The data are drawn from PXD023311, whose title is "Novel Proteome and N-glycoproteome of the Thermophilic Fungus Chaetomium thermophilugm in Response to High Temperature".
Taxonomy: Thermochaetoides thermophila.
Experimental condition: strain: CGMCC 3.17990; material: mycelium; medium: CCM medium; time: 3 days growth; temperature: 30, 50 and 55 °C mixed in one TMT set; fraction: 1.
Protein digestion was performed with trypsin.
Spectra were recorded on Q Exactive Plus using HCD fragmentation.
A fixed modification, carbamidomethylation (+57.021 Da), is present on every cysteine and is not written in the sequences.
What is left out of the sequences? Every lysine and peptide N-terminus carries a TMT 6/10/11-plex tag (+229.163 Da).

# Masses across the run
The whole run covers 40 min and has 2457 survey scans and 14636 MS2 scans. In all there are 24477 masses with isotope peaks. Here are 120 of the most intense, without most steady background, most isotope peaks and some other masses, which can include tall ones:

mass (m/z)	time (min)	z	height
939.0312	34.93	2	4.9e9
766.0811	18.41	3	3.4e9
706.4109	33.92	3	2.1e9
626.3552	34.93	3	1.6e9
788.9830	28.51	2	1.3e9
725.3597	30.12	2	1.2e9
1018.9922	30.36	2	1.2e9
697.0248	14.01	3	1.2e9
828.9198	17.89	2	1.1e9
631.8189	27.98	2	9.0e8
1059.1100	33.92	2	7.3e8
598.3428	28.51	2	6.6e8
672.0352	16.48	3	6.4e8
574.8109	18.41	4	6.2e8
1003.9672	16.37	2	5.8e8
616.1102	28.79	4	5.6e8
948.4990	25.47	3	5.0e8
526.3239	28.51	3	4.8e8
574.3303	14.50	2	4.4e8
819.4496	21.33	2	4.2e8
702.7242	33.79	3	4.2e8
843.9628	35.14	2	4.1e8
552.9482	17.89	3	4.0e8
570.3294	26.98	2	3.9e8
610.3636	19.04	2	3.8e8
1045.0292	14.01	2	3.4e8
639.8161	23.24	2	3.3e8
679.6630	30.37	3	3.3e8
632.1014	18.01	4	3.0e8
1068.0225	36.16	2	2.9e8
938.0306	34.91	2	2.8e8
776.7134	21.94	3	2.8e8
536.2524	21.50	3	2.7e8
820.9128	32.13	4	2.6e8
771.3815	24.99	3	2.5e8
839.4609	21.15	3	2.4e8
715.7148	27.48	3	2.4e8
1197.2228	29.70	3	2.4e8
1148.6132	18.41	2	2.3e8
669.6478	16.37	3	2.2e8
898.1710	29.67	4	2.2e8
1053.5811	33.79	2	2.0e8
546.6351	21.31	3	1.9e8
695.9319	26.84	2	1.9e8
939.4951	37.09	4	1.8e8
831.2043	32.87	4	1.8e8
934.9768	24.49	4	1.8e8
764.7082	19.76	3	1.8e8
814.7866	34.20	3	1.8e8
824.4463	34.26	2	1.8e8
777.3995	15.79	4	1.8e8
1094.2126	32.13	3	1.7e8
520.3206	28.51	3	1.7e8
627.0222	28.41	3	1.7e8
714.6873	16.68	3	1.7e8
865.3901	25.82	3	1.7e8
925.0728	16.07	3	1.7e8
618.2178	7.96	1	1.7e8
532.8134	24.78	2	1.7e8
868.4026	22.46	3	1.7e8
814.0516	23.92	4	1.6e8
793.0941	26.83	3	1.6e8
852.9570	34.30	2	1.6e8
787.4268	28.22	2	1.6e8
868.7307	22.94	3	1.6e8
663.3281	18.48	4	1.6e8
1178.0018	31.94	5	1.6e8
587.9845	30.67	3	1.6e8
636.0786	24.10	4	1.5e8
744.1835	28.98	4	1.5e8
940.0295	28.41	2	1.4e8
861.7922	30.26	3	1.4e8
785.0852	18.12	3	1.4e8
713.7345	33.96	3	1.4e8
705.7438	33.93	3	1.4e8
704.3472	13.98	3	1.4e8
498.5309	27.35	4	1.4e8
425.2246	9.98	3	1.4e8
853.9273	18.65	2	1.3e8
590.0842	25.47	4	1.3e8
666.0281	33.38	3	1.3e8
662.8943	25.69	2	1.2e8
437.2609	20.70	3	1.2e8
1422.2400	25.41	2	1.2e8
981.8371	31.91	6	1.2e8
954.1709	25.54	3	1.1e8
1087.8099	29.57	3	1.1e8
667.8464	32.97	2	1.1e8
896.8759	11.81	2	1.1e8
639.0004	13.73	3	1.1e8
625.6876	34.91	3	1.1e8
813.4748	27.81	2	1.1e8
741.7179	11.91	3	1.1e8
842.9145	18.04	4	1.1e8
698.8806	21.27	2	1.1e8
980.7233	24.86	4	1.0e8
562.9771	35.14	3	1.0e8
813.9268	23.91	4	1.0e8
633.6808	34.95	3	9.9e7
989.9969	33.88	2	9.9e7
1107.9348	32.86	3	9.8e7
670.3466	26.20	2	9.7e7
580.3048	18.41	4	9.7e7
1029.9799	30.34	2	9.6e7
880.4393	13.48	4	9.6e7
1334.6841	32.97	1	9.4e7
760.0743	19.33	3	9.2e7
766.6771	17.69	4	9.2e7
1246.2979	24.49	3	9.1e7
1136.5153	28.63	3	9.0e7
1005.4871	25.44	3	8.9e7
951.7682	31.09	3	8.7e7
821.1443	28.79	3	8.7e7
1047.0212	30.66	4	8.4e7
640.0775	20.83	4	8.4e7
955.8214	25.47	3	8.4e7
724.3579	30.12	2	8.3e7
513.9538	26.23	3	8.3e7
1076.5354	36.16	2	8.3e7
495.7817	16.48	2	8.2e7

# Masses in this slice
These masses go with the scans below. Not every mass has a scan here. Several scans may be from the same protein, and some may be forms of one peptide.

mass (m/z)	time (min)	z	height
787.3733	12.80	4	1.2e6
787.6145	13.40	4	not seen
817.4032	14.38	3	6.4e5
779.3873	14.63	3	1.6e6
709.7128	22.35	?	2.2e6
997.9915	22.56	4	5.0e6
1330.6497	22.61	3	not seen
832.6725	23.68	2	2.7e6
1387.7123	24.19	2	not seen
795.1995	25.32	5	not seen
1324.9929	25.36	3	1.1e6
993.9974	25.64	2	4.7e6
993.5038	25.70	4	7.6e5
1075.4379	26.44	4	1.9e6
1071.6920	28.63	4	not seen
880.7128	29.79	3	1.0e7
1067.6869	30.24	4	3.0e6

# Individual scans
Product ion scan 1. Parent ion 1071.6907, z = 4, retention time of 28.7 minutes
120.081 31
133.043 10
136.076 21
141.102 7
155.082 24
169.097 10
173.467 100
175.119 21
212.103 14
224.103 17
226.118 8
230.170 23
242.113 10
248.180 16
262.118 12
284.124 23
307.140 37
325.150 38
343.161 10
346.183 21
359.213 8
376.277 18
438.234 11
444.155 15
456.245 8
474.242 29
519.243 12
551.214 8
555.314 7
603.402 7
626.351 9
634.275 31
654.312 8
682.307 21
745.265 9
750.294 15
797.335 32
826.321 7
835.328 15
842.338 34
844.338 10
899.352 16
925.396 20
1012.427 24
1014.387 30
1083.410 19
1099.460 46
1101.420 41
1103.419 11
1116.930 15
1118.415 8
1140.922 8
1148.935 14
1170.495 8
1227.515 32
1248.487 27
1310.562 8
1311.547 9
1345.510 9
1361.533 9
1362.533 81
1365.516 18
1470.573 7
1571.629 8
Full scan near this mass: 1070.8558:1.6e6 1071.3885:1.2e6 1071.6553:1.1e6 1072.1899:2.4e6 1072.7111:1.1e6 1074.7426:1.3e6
Labelled peaks: 175.12 is y1 +R; 346.18 is y3 +GN; 474.24 is y5 +GA; 634.28 is y6 +C; 797.34 is y7 +Y; 925.40 is y8 +Q; 1012.43 is y9 +S; 1099.46 is y10 +S; 1170.50 is y11 +A; 1227.52 is y12 +G; 1148.94 is y21(2+); 359.21 is b1 +E; 519.24 is b2 +C; 682.31 is b3 +Y; 842.34 is b4 +C; 899.35 is b5 +G; 1014.39 is b6 +N(deam); 1101.42 is b7 +S; 1248.49 is b8 +F; 1362.53 is b9 +N; 1310.56 is y13-CH4SO; 1571.63 is y15-CH4SO; 1116.93 is y21-CH4SO(2+); 1083.41 is b7-H2O; 1345.51 is b9-NH3; 654.31 is a3; 141.10 is AP-CO internal; 155.08 is PG internal; 169.10 is AP internal; 212.10 is NP internal; 224.10 is PGS-H2O internal; 226.12 is APG internal; 242.11 is PGS internal; 262.12 is FN internal; 284.12 is PGE internal; 343.16 is PGST internal; 444.16 is PGEC internal; 456.25 is PGSTL internal; 555.31 is PGSTLV internal; 120.08 is immonium F; 133.04 is immonium C(cam); 136.08 is immonium Y; 230.17 is intact tag
Proposed sequence: ECYCGN(deam)SFNPGSTLVAPGECSMTCM(ox)GASSQYCGAGNR (confidence 0.50); ECYCGN(deam)SFNPGSTLVAPGECSM(ox)TCMGASSQYCGAGNR (confidence 0.45)
Same sequence; the site is what is uncertain.
Source protein: Glyoxal oxidase-like protein (CTHT_0053960, G0SBL0, Chaetomium thermophilum)

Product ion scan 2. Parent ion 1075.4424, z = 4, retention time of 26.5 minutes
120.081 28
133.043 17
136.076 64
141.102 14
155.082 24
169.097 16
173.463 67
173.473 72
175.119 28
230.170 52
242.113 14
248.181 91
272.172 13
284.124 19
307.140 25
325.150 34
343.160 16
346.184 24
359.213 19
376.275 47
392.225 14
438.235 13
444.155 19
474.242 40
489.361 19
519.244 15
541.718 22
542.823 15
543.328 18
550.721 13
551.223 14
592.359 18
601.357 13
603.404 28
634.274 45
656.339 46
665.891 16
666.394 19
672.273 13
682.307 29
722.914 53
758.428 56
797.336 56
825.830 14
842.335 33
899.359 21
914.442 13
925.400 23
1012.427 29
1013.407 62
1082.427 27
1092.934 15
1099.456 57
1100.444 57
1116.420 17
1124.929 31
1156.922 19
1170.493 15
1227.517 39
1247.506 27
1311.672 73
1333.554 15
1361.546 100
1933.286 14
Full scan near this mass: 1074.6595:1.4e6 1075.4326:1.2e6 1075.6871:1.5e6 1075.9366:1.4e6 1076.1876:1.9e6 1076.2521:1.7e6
Labelled peaks: 175.12 is y1 +R; 346.18 is y3 +GN; 474.24 is y5 +GA; 634.27 is y6 +C; 797.34 is y7 +Y; 925.40 is y8 +Q; 1012.43 is y9 +S; 1099.46 is y10 +S; 1170.49 is y11 +A; 1227.52 is y12 +G; 1156.92 is y21(2+); 359.21 is b1 +E; 519.24 is b2 +C; 682.31 is b3 +Y; 842.34 is b4 +C; 899.36 is b5 +G; 1013.41 is b6 +N; 1100.44 is b7 +S; 1247.51 is b8 +F; 1361.55 is b9 +N; 541.72 is y10-NH3(2+); 1124.93 is y21-CH4SO(2+); 1082.43 is b7-H2O; 1333.55 is a9; 141.10 is AP-CO internal; 155.08 is PG internal; 169.10 is AP internal; 242.11 is PGS internal; 284.12 is PGE internal; 343.16 is PGST internal; 444.16 is PGEC internal; 120.08 is immonium F; 133.04 is immonium C(cam); 136.08 is immonium Y; 230.17 is intact tag
Proposed sequence: ECYCGNSFNPGSTLVAPGECSM(ox)TCM(ox)GASSQYCGAGNR (confidence 0.95)
Source protein: Glyoxal oxidase-like protein (CTHT_0053960, G0SBL0, Chaetomium thermophilum)

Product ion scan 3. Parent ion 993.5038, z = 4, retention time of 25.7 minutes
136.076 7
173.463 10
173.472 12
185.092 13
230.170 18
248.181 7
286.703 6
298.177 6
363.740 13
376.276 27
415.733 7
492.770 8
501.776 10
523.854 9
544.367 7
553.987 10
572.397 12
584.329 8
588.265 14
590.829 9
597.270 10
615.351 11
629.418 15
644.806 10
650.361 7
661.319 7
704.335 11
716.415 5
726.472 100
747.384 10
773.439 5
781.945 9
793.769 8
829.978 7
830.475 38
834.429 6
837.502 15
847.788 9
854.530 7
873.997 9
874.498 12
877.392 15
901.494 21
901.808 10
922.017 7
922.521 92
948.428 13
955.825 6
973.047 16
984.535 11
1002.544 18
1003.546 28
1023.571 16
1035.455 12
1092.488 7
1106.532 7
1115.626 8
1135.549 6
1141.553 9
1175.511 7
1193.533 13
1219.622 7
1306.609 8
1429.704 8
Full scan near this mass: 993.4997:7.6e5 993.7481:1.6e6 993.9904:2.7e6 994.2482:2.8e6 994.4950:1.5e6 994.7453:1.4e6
Labelled peaks: 376.28 is y1 +K; 572.40 is y3 +PV; 286.70 is y3(2+); 629.42 is y4 +G; 726.47 is y5 +P; 363.74 is y5(2+); 854.53 is y6 +Q; 661.32 is b4; 877.39 is b6 +TD; 948.43 is b7 +A; 1035.46 is b8 +S; 1092.49 is b9 +G; 1193.53 is b10 +T; 1306.61 is b11 +L; 837.50 is y6-NH3; 1175.51 is b10-H2O; 230.17 is intact tag
Proposed sequence: NDAMTDASGTLTSTATTGTSSSASGSTANGAIQPGPVK (confidence 0.90)
Source protein: NCT transcriptional regulatory complex subunit A (CTHT_0022570, G0S4E9, Chaetomium thermophilum)

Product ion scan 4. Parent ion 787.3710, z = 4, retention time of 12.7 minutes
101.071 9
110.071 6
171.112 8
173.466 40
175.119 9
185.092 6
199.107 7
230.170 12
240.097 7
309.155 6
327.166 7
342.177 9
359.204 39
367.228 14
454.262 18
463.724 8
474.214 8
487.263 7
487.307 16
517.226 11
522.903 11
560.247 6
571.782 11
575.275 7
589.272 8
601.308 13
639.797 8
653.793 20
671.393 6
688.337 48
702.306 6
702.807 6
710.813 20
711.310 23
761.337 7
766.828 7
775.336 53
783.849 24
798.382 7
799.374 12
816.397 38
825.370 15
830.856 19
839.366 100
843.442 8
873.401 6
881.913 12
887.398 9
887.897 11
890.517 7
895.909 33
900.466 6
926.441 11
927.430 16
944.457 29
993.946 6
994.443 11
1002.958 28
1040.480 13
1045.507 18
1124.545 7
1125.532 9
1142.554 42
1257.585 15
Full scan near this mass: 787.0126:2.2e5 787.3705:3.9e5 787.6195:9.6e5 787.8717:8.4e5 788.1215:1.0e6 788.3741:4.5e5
Labelled peaks: 175.12 is y1 +R; 359.20 is y3 +PS; 487.26 is y4 +Q; 601.31 is y5 +N; 688.34 is y6 +S; 816.40 is y7 +Q; 944.46 is y8 +Q; 1045.51 is y9 +T; 1142.55 is y10 +P; 571.78 is y10(2+); 1257.59 is y11 +D; 367.23 is b1 +H; 454.26 is b2 +S; 798.38 is b5 +PCS; 926.44 is b6 +Q; 463.72 is b6(2+); 1040.48 is b7 +N; 589.27 is b8(2+) +H; 653.79 is b9(2+) +E; 710.81 is b10(2+) +N; 474.21 is b10(3+); 775.34 is b11(2+) +E; 517.23 is b11(3+); 839.37 is b12(2+) +Q; 895.91 is b13(2+) +L; 1002.96 is b15(2+) +VD; 887.40 is b21(3+); 342.18 is y3-NH3; 799.37 is y7-NH3; 1124.55 is y10-H2O; 1125.53 is y10-NH3; 702.31 is b10-NH3(2+); 766.83 is b11-NH3(2+); 830.86 is b12-NH3(2+); 993.95 is b15-H2O(2+); 994.44 is b15-NH3(2+); 171.11 is PT-CO internal; 185.09 is SP internal; 199.11 is PT internal; 309.16 is PTQ-H2O internal; 327.17 is PTQ internal; 101.07 is immonium Q; 110.07 is immonium H; 230.17 is intact tag; 702.81 is b10-NH3(2+) 13C; 711.31 is b10(2+) 13C
Proposed sequence: HSPCSQNHENEQLVDPTQQSNQPSR (confidence 0.99)
Source protein: Major facilitator superfamily (MFS) profile domain-containing protein (CTHT_0011830, G0S0Z9, Chaetomium thermophilum)

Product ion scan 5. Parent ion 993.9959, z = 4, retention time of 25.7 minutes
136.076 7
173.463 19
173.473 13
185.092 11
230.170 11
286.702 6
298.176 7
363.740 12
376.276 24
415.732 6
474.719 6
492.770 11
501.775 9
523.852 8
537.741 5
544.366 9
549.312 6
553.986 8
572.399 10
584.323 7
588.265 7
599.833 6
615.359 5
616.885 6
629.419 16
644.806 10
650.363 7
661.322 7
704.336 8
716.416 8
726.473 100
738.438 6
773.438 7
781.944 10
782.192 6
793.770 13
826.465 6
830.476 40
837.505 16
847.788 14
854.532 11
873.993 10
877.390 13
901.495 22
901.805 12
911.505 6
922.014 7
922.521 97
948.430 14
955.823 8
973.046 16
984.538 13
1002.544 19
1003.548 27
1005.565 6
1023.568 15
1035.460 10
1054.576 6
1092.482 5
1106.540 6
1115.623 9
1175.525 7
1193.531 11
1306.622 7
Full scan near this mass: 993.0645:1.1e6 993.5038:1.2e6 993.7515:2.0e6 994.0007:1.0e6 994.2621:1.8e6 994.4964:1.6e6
Labelled peaks: 376.28 is y1 +K; 572.40 is y3 +PV; 286.70 is y3(2+); 629.42 is y4 +G; 726.47 is y5 +P; 363.74 is y5(2+); 854.53 is y6 +Q; 661.32 is b4; 877.39 is b6 +TD; 948.43 is b7 +A; 1035.46 is b8 +S; 1092.48 is b9 +G; 1193.53 is b10 +T; 1306.62 is b11 +L; 837.51 is y6-NH3; 1175.53 is b10-H2O; 230.17 is intact tag
Proposed sequence: NDAMTDASGTLTSTATTGTSSSASGSTANGAIQPGPVK as its M+2 isotope (confidence 0.50); NDAMTDASGTLTSTATTGTSSSASGSTAN(deam)GAIQPGPVK as its M+1 isotope (confidence 0.40)
Deamidation and a 13C precursor both add about 1 Da.
Source protein: NCT transcriptional regulatory complex subunit A (CTHT_0022570, G0S4E9, Chaetomium thermophilum)

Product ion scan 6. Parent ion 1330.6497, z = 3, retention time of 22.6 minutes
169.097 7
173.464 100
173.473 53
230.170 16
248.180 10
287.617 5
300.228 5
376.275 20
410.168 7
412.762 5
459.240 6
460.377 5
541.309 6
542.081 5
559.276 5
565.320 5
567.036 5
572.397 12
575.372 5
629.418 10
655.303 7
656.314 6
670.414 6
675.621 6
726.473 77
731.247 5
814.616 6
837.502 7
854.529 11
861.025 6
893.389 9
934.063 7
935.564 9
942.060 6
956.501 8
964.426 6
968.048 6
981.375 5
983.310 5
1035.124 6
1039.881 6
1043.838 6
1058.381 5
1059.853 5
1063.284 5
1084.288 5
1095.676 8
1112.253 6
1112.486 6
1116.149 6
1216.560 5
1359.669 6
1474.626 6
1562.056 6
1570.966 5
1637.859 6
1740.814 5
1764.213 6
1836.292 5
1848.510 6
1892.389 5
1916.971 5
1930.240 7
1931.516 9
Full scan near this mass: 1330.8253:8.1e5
Labelled peaks: 376.28 is y1 +K; 572.40 is y3 +PV; 629.42 is y4 +G; 726.47 is y5 +P; 854.53 is y6 +Q; 1095.68 is y9 +GAI; 459.24 is b2 +ND; 893.39 is b6; 964.43 is b7 +A; 837.50 is y6-NH3; 230.17 is intact tag
Proposed sequence: NDAM(ox)TDASGTLTSTATTGTSSSASGSTAN(deam)GAIQPGPVK as its M+2 isotope (confidence 0.55); NDAM(ox)TDASGTLTSTATTGTSSSASGSTANGAIQPGPVK as its M+3 isotope (confidence 0.05); something else (confidence 0.40)
Deamidation and a 13C precursor both add about 1 Da.
Source protein: NCT transcriptional regulatory complex subunit A (CTHT_0022570, G0S4E9, Chaetomium thermophilum), if the peptide is right

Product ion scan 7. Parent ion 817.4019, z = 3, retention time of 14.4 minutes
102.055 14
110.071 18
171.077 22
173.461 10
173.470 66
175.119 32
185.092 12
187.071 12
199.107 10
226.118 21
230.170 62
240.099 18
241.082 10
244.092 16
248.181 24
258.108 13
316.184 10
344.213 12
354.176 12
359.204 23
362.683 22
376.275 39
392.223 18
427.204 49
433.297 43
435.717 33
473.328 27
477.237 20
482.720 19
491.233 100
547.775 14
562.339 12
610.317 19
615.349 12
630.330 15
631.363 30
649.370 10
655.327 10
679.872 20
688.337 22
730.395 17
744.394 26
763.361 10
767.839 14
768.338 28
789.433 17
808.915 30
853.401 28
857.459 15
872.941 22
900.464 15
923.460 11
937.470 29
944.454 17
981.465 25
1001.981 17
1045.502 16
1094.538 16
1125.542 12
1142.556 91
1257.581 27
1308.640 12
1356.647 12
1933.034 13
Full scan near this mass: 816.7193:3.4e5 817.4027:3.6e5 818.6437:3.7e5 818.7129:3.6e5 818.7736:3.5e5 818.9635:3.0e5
Compared with scan 4, the neutral mass is about 696.27 Da lighter. Shared peaks include that scan's y1, y3, y6, y8, y9, y10 and y11. Moved by the same mass, divided by the ion's charge: that scan's b7 to 344.21 (b1 here), b10(2+) to 362.68 (b4(2+) here), b11(2+) to 427.20 (b5(2+) here), b12(2+) to 491.23 (b6(2+) here), b13(2+) to 547.78 (b7(2+) here).
Labelled peaks: 175.12 is y1 +R; 359.20 is y3 +PS; 688.34 is y6 +SNQ; 944.45 is y8 +QQ; 1045.50 is y9 +T; 1142.56 is y10 +P; 1257.58 is y11 +D; 1356.65 is y12 +V; 344.21 is b1 +N; 610.32 is b3 +HE; 362.68 is b4(2+) +N; 853.40 is b5 +E; 427.20 is b5(2+); 981.47 is b6 +Q; 491.23 is b6(2+); 1094.54 is b7 +L; 547.78 is b7(2+); 1308.64 is b9 +VD; 482.72 is b6-NH3(2+); 185.09 is PS internal; 199.11 is PT internal; 226.12 is QP internal; 240.10 is EQ-H2O internal; 244.09 is EN internal; 258.11 is EQ internal; 102.06 is immonium E; 110.07 is immonium H; 230.17 is intact tag
Proposed sequence: NHENEQLVDPTQQSNQPSR (confidence 0.99)
Source protein: Major facilitator superfamily (MFS) profile domain-containing protein (CTHT_0011830, G0S0Z9, Chaetomium thermophilum)

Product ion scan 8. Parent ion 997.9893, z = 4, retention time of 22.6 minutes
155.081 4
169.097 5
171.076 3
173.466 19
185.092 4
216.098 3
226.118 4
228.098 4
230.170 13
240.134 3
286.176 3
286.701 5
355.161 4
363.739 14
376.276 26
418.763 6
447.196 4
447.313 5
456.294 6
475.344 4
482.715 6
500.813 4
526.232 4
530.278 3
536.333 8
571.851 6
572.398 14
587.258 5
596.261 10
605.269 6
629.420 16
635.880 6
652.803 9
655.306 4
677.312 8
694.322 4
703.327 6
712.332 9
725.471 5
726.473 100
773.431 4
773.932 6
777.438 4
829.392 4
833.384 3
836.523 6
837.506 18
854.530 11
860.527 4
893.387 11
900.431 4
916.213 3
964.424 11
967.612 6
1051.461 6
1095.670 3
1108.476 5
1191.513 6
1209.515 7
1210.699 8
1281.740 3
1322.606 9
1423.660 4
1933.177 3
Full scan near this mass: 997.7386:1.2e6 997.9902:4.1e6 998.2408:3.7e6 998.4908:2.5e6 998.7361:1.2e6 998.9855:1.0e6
Labelled peaks: 376.28 is y1 +K; 475.34 is y2 +V; 572.40 is y3 +P; 286.70 is y3(2+); 629.42 is y4 +G; 726.47 is y5 +P; 363.74 is y5(2+); 854.53 is y6 +Q; 967.61 is y7 +I; 1095.67 is y9 +GA; 1210.70 is y10 +N(deam); 1281.74 is y11 +A; 530.28 is b3 +NDA; 677.31 is b4 +M(ox); 893.39 is b6 +TD; 964.42 is b7 +A; 1051.46 is b8 +S; 1108.48 is b9 +G; 1209.52 is b10 +T; 1322.61 is b11 +L; 1423.66 is b12 +T; 837.51 is y6-NH3; 829.39 is b6-CH4SO; 900.43 is b7-CH4SO; 1191.51 is b10-H2O; 155.08 is PG internal; 216.10 is ASG internal; 226.12 is QP internal; 230.17 is intact tag
Proposed sequence: NDAM(ox)TDASGTLTSTATTGTSSSASGSTAN(deam)GAIQPGPVK as its M+1 isotope (confidence 0.90)
Source protein: NCT transcriptional regulatory complex subunit A (CTHT_0022570, G0S4E9, Chaetomium thermophilum)

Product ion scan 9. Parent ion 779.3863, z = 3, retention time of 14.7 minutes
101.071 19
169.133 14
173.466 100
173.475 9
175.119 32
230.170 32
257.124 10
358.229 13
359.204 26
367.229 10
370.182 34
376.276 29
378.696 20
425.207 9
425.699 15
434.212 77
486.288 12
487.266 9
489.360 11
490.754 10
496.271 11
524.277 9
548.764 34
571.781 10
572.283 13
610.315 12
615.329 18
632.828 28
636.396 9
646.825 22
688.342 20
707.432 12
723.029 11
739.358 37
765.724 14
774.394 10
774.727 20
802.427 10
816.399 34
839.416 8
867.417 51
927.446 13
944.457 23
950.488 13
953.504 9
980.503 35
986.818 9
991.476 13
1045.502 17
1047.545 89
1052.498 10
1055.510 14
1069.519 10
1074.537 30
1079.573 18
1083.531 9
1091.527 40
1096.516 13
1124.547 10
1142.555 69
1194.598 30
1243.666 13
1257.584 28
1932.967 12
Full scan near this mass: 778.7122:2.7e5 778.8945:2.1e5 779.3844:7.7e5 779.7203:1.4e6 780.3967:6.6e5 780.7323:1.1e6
Against scan 7, this peptide measures about 114.05 Da lighter. Shared peaks include scan 7's y1, y3, y6, y8, y9, y10 and y11. Shifted by that mass, divided by the ion's charge: scan 7's b3 to 496.27 (b2 here), b5 to 739.36 (b4 here), b5(2+) to 370.18 (b4(2+) here), b6 to 867.42 (b5 here), b6(2+) to 434.21 (b5(2+) here).
Labelled peaks: 175.12 is y1 +R; 359.20 is y3 +PS; 487.27 is y4 +Q; 688.34 is y6 +SN; 816.40 is y7 +Q; 944.46 is y8 +Q; 1045.50 is y9 +T; 1142.56 is y10 +P; 571.78 is y10(2+); 1257.58 is y11 +D; 367.23 is b1 +H; 496.27 is b2 +E; 610.32 is b3 +N; 739.36 is b4 +E; 370.18 is b4(2+); 867.42 is b5 +Q; 434.21 is b5(2+); 980.50 is b6 +L; 490.75 is b6(2+); 1079.57 is b7 +V; 1194.60 is b8 +D; 1124.55 is y10-H2O; 425.21 is b5-H2O(2+); 425.70 is b5-NH3(2+); 839.42 is a5; 257.12 is QQ internal; 101.07 is immonium Q; 230.17 is intact tag; 572.28 is y10(2+) 13C
Proposed sequence: HENEQLVDPTQQSNQPSR (confidence 0.99)
Source protein: Major facilitator superfamily (MFS) profile domain-containing protein (CTHT_0011830, G0S0Z9, Chaetomium thermophilum)

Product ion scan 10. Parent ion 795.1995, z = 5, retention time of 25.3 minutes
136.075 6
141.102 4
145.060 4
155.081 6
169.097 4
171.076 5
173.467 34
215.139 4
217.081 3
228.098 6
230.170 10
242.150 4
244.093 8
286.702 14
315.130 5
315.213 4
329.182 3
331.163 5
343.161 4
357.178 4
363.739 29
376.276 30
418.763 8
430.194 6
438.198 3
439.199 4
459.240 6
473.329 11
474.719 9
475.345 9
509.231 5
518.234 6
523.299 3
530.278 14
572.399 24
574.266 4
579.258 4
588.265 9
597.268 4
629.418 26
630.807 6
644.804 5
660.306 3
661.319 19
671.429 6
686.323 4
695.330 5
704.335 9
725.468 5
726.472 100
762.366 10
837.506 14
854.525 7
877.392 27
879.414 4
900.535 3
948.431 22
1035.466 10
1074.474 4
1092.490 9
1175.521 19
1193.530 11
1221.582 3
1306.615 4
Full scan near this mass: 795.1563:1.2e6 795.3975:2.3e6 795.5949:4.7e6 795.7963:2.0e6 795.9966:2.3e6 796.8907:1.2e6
Labelled peaks: 376.28 is y1 +K; 475.35 is y2 +V; 572.40 is y3 +P; 286.70 is y3(2+); 629.42 is y4 +G; 315.21 is y4(2+); 726.47 is y5 +P; 363.74 is y5(2+); 854.53 is y6 +Q; 459.24 is b2 +ND; 530.28 is b3 +A; 661.32 is b4 +M; 762.37 is b5 +T; 877.39 is b6 +D; 948.43 is b7 +A; 1035.47 is b8 +S; 1092.49 is b9 +G; 1193.53 is b10 +T; 1306.62 is b11 +L; 837.51 is y6-NH3; 1074.47 is b9-H2O; 1175.52 is b10-H2O; 145.06 is SG internal; 155.08 is PG internal; 215.14 is TL internal; 217.08 is TD internal; 242.15 is IQ internal; 331.16 is ATTG internal; 230.17 is intact tag
Proposed sequence: NDAMTDASGTLTSTATTGTSSSASGSTANGAIQPGPVK as its M+1 isotope (confidence 0.65); NDAMTDASGTLTSTATTGTSSSASGSTAN(deam)GAIQPGPVK (confidence 0.25)
Deamidation and a 13C precursor both add about 1 Da.
Source protein: NCT transcriptional regulatory complex subunit A (CTHT_0022570, G0S4E9, Chaetomium thermophilum)

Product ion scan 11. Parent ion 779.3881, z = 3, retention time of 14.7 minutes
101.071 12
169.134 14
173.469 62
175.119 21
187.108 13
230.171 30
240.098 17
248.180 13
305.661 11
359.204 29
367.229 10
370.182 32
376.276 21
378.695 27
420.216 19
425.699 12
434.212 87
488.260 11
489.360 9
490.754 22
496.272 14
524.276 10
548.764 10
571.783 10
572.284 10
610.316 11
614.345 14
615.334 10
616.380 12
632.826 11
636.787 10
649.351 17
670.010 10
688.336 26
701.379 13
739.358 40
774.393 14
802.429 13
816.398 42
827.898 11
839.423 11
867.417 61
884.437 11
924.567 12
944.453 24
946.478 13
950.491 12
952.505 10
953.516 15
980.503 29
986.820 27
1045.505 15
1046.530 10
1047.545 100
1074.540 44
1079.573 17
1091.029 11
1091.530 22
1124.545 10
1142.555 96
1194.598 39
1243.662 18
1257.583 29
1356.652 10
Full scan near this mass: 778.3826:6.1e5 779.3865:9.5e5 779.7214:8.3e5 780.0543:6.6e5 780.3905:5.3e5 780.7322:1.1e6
Same precursor as scan 9 and at about the same time. Recurring here: that scan's y3, y6, y7, y8, y9, y10, y10(2+) and y11.
Labelled peaks: 175.12 is y1 +R; 359.20 is y3 +PS; 688.34 is y6 +SNQ; 816.40 is y7 +Q; 944.45 is y8 +Q; 1045.51 is y9 +T; 1142.56 is y10 +P; 571.78 is y10(2+); 1257.58 is y11 +D; 1356.65 is y12 +V; 367.23 is b1 +H; 496.27 is b2 +E; 610.32 is b3 +N; 305.66 is b3(2+); 739.36 is b4 +E; 370.18 is b4(2+); 867.42 is b5 +Q; 434.21 is b5(2+); 980.50 is b6 +L; 490.75 is b6(2+); 1079.57 is b7 +V; 1194.60 is b8 +D; 1124.55 is y10-H2O; 425.70 is b5-NH3(2+); 839.42 is a5; 952.51 is a6; 101.07 is immonium Q; 230.17 is intact tag; 572.28 is y10(2+) 13C
Proposed sequence: HENEQLVDPTQQSNQPSR (confidence 0.99)
Source protein: Major facilitator superfamily (MFS) profile domain-containing protein (CTHT_0011830, G0S0Z9, Chaetomium thermophilum)

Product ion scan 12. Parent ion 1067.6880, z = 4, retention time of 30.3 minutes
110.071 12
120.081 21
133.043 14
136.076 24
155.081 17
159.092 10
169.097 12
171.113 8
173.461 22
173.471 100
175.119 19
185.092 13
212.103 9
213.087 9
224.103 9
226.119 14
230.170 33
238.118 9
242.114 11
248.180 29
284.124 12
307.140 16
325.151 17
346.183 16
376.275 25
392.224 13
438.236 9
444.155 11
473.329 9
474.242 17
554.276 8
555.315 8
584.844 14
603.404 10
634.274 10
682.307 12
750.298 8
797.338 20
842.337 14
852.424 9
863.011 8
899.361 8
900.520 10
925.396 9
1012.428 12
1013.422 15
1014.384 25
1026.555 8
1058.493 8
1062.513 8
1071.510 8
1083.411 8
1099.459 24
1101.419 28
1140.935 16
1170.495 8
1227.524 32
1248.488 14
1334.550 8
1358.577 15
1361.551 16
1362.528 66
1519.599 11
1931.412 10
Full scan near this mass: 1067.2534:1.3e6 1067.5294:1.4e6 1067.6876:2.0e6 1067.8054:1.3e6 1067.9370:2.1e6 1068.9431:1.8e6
Against scan 2, this peptide measures about 31.02 Da lighter. Recurring here: that scan's y5, y6, y7, y8, y9, y10, y11 and y12.
Labelled peaks: 175.12 is y1 +R; 346.18 is y3 +GN; 474.24 is y5 +GA; 634.27 is y6 +C; 797.34 is y7 +Y; 925.40 is y8 +Q; 1012.43 is y9 +S; 1099.46 is y10 +S; 1170.50 is y11 +A; 1227.52 is y12 +G; 1140.94 is y21(2+); 682.31 is b3 +ECY; 842.34 is b4 +C; 899.36 is b5 +G; 1014.38 is b6 +N(deam); 1101.42 is b7 +S; 1248.49 is b8 +F; 1362.53 is b9 +N; 1083.41 is b7-H2O; 155.08 is PG internal; 169.10 is AP internal; 171.11 is VA internal; 212.10 is NP internal; 224.10 is PGS-H2O internal; 226.12 is APG internal; 242.11 is PGS internal; 284.12 is PGE internal; 444.16 is PGEC internal; 555.32 is PGSTLV internal; 120.08 is immonium F; 133.04 is immonium C(cam); 136.08 is immonium Y; 230.17 is intact tag
Proposed sequence: ECYCGN(deam)SFNPGSTLVAPGECSMTCMGASSQYCGAGNR (confidence 0.98)
Source protein: Glyoxal oxidase-like protein (CTHT_0053960, G0SBL0, Chaetomium thermophilum)

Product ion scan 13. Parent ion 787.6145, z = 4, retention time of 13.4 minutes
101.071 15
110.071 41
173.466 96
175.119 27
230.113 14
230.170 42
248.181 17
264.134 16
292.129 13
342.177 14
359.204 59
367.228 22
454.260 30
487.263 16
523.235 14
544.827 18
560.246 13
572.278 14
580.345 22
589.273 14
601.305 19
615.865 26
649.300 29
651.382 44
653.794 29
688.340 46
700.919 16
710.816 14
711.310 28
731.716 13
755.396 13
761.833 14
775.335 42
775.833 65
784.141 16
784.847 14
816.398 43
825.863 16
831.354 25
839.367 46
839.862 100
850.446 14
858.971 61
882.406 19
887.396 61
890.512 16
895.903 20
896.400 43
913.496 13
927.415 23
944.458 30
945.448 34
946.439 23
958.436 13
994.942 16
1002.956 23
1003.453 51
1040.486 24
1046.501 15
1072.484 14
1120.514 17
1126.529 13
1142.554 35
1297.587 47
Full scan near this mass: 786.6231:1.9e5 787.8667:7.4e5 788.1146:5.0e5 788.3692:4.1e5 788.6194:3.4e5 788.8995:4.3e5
Labelled peaks: 175.12 is y1 +R; 359.20 is y3 +PS; 487.26 is y4 +Q; 601.31 is y5 +N; 688.34 is y6 +S; 816.40 is y7 +Q; 944.46 is y8 +Q; 1142.55 is y10 +PT; 367.23 is b1 +H; 454.26 is b2 +S; 1040.49 is b7; 589.27 is b8(2+) +H; 653.79 is b9(2+) +E; 711.31 is b10(2+) +N(deam); 775.83 is b11(2+) +E; 839.86 is b12(2+) +Q; 560.25 is b12(3+); 896.40 is b13(2+) +L; 1003.45 is b15(2+) +VD; 342.18 is y3-NH3; 927.42 is y8-NH3; 831.35 is b12-NH3(2+); 887.40 is b13-H2O(2+); 994.94 is b15-NH3(2+); 230.11 is TQ internal; 101.07 is immonium Q; 110.07 is immonium H; 230.17 is intact tag
Proposed sequence: HSPCSQNHEN(deam)EQLVDPTQQSNQPSR (confidence 0.40); HSPCSQNHENEQLVDPTQQSNQPSR as its M+1 isotope (confidence 0.30); HSPCSQNHENEQ(deam)LVDPTQQSNQPSR (confidence 0.20)
Source protein: Major facilitator superfamily (MFS) profile domain-containing protein (CTHT_0011830, G0S0Z9, Chaetomium thermophilum)

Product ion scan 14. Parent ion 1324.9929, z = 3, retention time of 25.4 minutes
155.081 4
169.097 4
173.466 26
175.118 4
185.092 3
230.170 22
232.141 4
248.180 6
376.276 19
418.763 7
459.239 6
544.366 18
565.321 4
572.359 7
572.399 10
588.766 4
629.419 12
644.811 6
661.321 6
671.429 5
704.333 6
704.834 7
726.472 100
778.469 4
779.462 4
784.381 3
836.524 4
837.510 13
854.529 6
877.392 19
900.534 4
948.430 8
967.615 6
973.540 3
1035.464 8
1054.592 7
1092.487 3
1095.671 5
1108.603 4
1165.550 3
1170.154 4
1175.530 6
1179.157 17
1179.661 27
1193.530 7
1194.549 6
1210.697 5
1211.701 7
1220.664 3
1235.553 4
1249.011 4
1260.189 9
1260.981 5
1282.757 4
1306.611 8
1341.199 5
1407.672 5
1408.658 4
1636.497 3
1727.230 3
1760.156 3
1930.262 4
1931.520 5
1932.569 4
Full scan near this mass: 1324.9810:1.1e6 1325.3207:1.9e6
Labelled peaks: 376.28 is y1 +K; 572.40 is y3 +PV; 629.42 is y4 +G; 726.47 is y5 +P; 854.53 is y6 +Q; 967.62 is y7 +I; 1095.67 is y9 +GA; 1210.70 is y10 +N(deam); 459.24 is b2 +ND; 661.32 is b4 +AM; 877.39 is b6 +TD; 948.43 is b7 +A; 1035.46 is b8 +S; 1092.49 is b9 +G; 1193.53 is b10 +T; 1306.61 is b11 +L; 1407.67 is b12 +T; 837.51 is y6-NH3; 1175.53 is b10-H2O; 155.08 is PG internal; 230.17 is intact tag; 1211.70 is y10 13C
Proposed sequence: NDAMTDASGTLTSTATTGTSSSASGSTAN(deam)GAIQPGPVK as its M+1 isotope (confidence 0.85); something else (confidence 0.15)
Source protein: NCT transcriptional regulatory complex subunit A (CTHT_0022570, G0S4E9, Chaetomium thermophilum)

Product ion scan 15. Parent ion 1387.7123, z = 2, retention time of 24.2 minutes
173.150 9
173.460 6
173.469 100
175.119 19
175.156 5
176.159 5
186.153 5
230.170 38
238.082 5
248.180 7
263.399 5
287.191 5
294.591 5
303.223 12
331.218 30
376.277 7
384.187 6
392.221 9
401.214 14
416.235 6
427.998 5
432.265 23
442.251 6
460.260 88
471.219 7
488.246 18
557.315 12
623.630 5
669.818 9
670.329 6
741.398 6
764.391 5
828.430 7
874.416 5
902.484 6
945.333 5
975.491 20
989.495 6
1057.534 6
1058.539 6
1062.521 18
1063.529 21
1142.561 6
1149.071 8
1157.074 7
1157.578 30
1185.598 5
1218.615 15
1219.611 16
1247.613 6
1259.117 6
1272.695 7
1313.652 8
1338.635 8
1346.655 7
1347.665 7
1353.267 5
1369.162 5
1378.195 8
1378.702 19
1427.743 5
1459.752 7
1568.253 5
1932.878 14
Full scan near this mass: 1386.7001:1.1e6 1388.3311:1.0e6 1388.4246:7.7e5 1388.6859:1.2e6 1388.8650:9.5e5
Labelled peaks: 175.12 is y1 +R; 401.21 is y3 +PE; 488.25 is y4 +S; 764.39 is y6 +YI; 975.49 is y8 +PN; 1062.52 is y9 +S; 1218.62 is y11 +GV; 1459.75 is y13 +LQ; 1157.07 is y21(2+); 331.22 is b1 +T; 460.26 is b2 +E; 557.32 is b3 +P; 741.40 is b5 +PS; 828.43 is b6 +S; 1057.53 is b8 +TQ; 1185.60 is b9 +Q; 1313.65 is b10 +Q; 384.19 is y3-NH3; 471.22 is y4-NH3; 442.25 is b2-H2O; 303.22 is a1; 432.27 is a2; 1378.20 is p-NH3(2+); 230.17 is intact tag; 1058.54 is b8 13C; 1063.53 is y9 13C; 1157.58 is y21(2+) 13C; 1219.61 is y11 13C; 1378.70 is p-NH3(2+) 13C
Proposed sequence: TEPPSSTQQQLQGVSPNYISPER as its M+2 isotope (confidence 0.99)
Source protein: non-specific serine/threonine protein kinase (CTHT_0023350, G0S4S4, Chaetomium thermophilum)

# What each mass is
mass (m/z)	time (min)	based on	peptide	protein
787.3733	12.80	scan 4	HSPCSQNHENEQLVDPTQQSNQPSR	Major facilitator superfamily (MFS) profile domain-containing protein (G0S0Z9)
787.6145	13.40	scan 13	HSPCSQNHEN(deam)EQLVDPTQQSNQPSR (modification uncertain)	Major facilitator superfamily (MFS) profile domain-containing protein (G0S0Z9)
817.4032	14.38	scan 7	NHENEQLVDPTQQSNQPSR	Major facilitator superfamily (MFS) profile domain-containing protein (G0S0Z9)
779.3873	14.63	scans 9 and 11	HENEQLVDPTQQSNQPSR	Major facilitator superfamily (MFS) profile domain-containing protein (G0S0Z9)
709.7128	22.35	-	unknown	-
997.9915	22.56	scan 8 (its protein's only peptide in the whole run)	NDAM(ox)TDASGTLTSTATTGTSSSASGSTAN(deam)GAIQPGPVK as its M+1 isotope	NCT transcriptional regulatory complex subunit A (G0S4E9) (rests on one peptide)
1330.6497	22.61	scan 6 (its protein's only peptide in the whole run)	NDAM(ox)TDASGTLTSTATTGTSSSASGSTAN(deam)GAIQPGPVK as its M+2 isotope (uncertain)	NCT transcriptional regulatory complex subunit A (G0S4E9), if the peptide is right (rests on one peptide)
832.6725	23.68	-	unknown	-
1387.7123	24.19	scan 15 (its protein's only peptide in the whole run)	TEPPSSTQQQLQGVSPNYISPER as its M+2 isotope	non-specific serine/threonine protein kinase (G0S4S4) (rests on one peptide)
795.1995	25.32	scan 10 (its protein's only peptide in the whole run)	NDAMTDASGTLTSTATTGTSSSASGSTANGAIQPGPVK as its M+1 isotope (uncertain)	NCT transcriptional regulatory complex subunit A (G0S4E9) (rests on one peptide)
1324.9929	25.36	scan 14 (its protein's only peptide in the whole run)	NDAMTDASGTLTSTATTGTSSSASGSTAN(deam)GAIQPGPVK as its M+1 isotope	NCT transcriptional regulatory complex subunit A (G0S4E9) (rests on one peptide)
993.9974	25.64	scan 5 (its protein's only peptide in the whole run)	NDAMTDASGTLTSTATTGTSSSASGSTANGAIQPGPVK as its M+2 isotope (uncertain)	NCT transcriptional regulatory complex subunit A (G0S4E9) (rests on one peptide)
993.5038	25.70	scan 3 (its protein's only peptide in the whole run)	NDAMTDASGTLTSTATTGTSSSASGSTANGAIQPGPVK	NCT transcriptional regulatory complex subunit A (G0S4E9) (rests on one peptide)
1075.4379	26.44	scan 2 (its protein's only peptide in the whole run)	ECYCGNSFNPGSTLVAPGECSM(ox)TCM(ox)GASSQYCGAGNR	Glyoxal oxidase-like protein (G0SBL0) (rests on one peptide)
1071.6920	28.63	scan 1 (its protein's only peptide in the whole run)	ECYCGN(deam)SFNPGSTLVAPGECSMTCM(ox)GASSQYCGAGNR (site uncertain)	Glyoxal oxidase-like protein (G0SBL0) (rests on one peptide)
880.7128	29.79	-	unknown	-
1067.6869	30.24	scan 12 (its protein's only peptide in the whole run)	ECYCGN(deam)SFNPGSTLVAPGECSMTCMGASSQYCGAGNR	Glyoxal oxidase-like protein (G0SBL0) (rests on one peptide)

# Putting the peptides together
- Scans 4, 7, 9, 11 and 13: 3 peptides of Major facilitator superfamily (MFS) profile domain-containing protein (CTHT_0011830, G0S0Z9, Chaetomium thermophilum). These scans cover residues 236-260 of its 567 residues.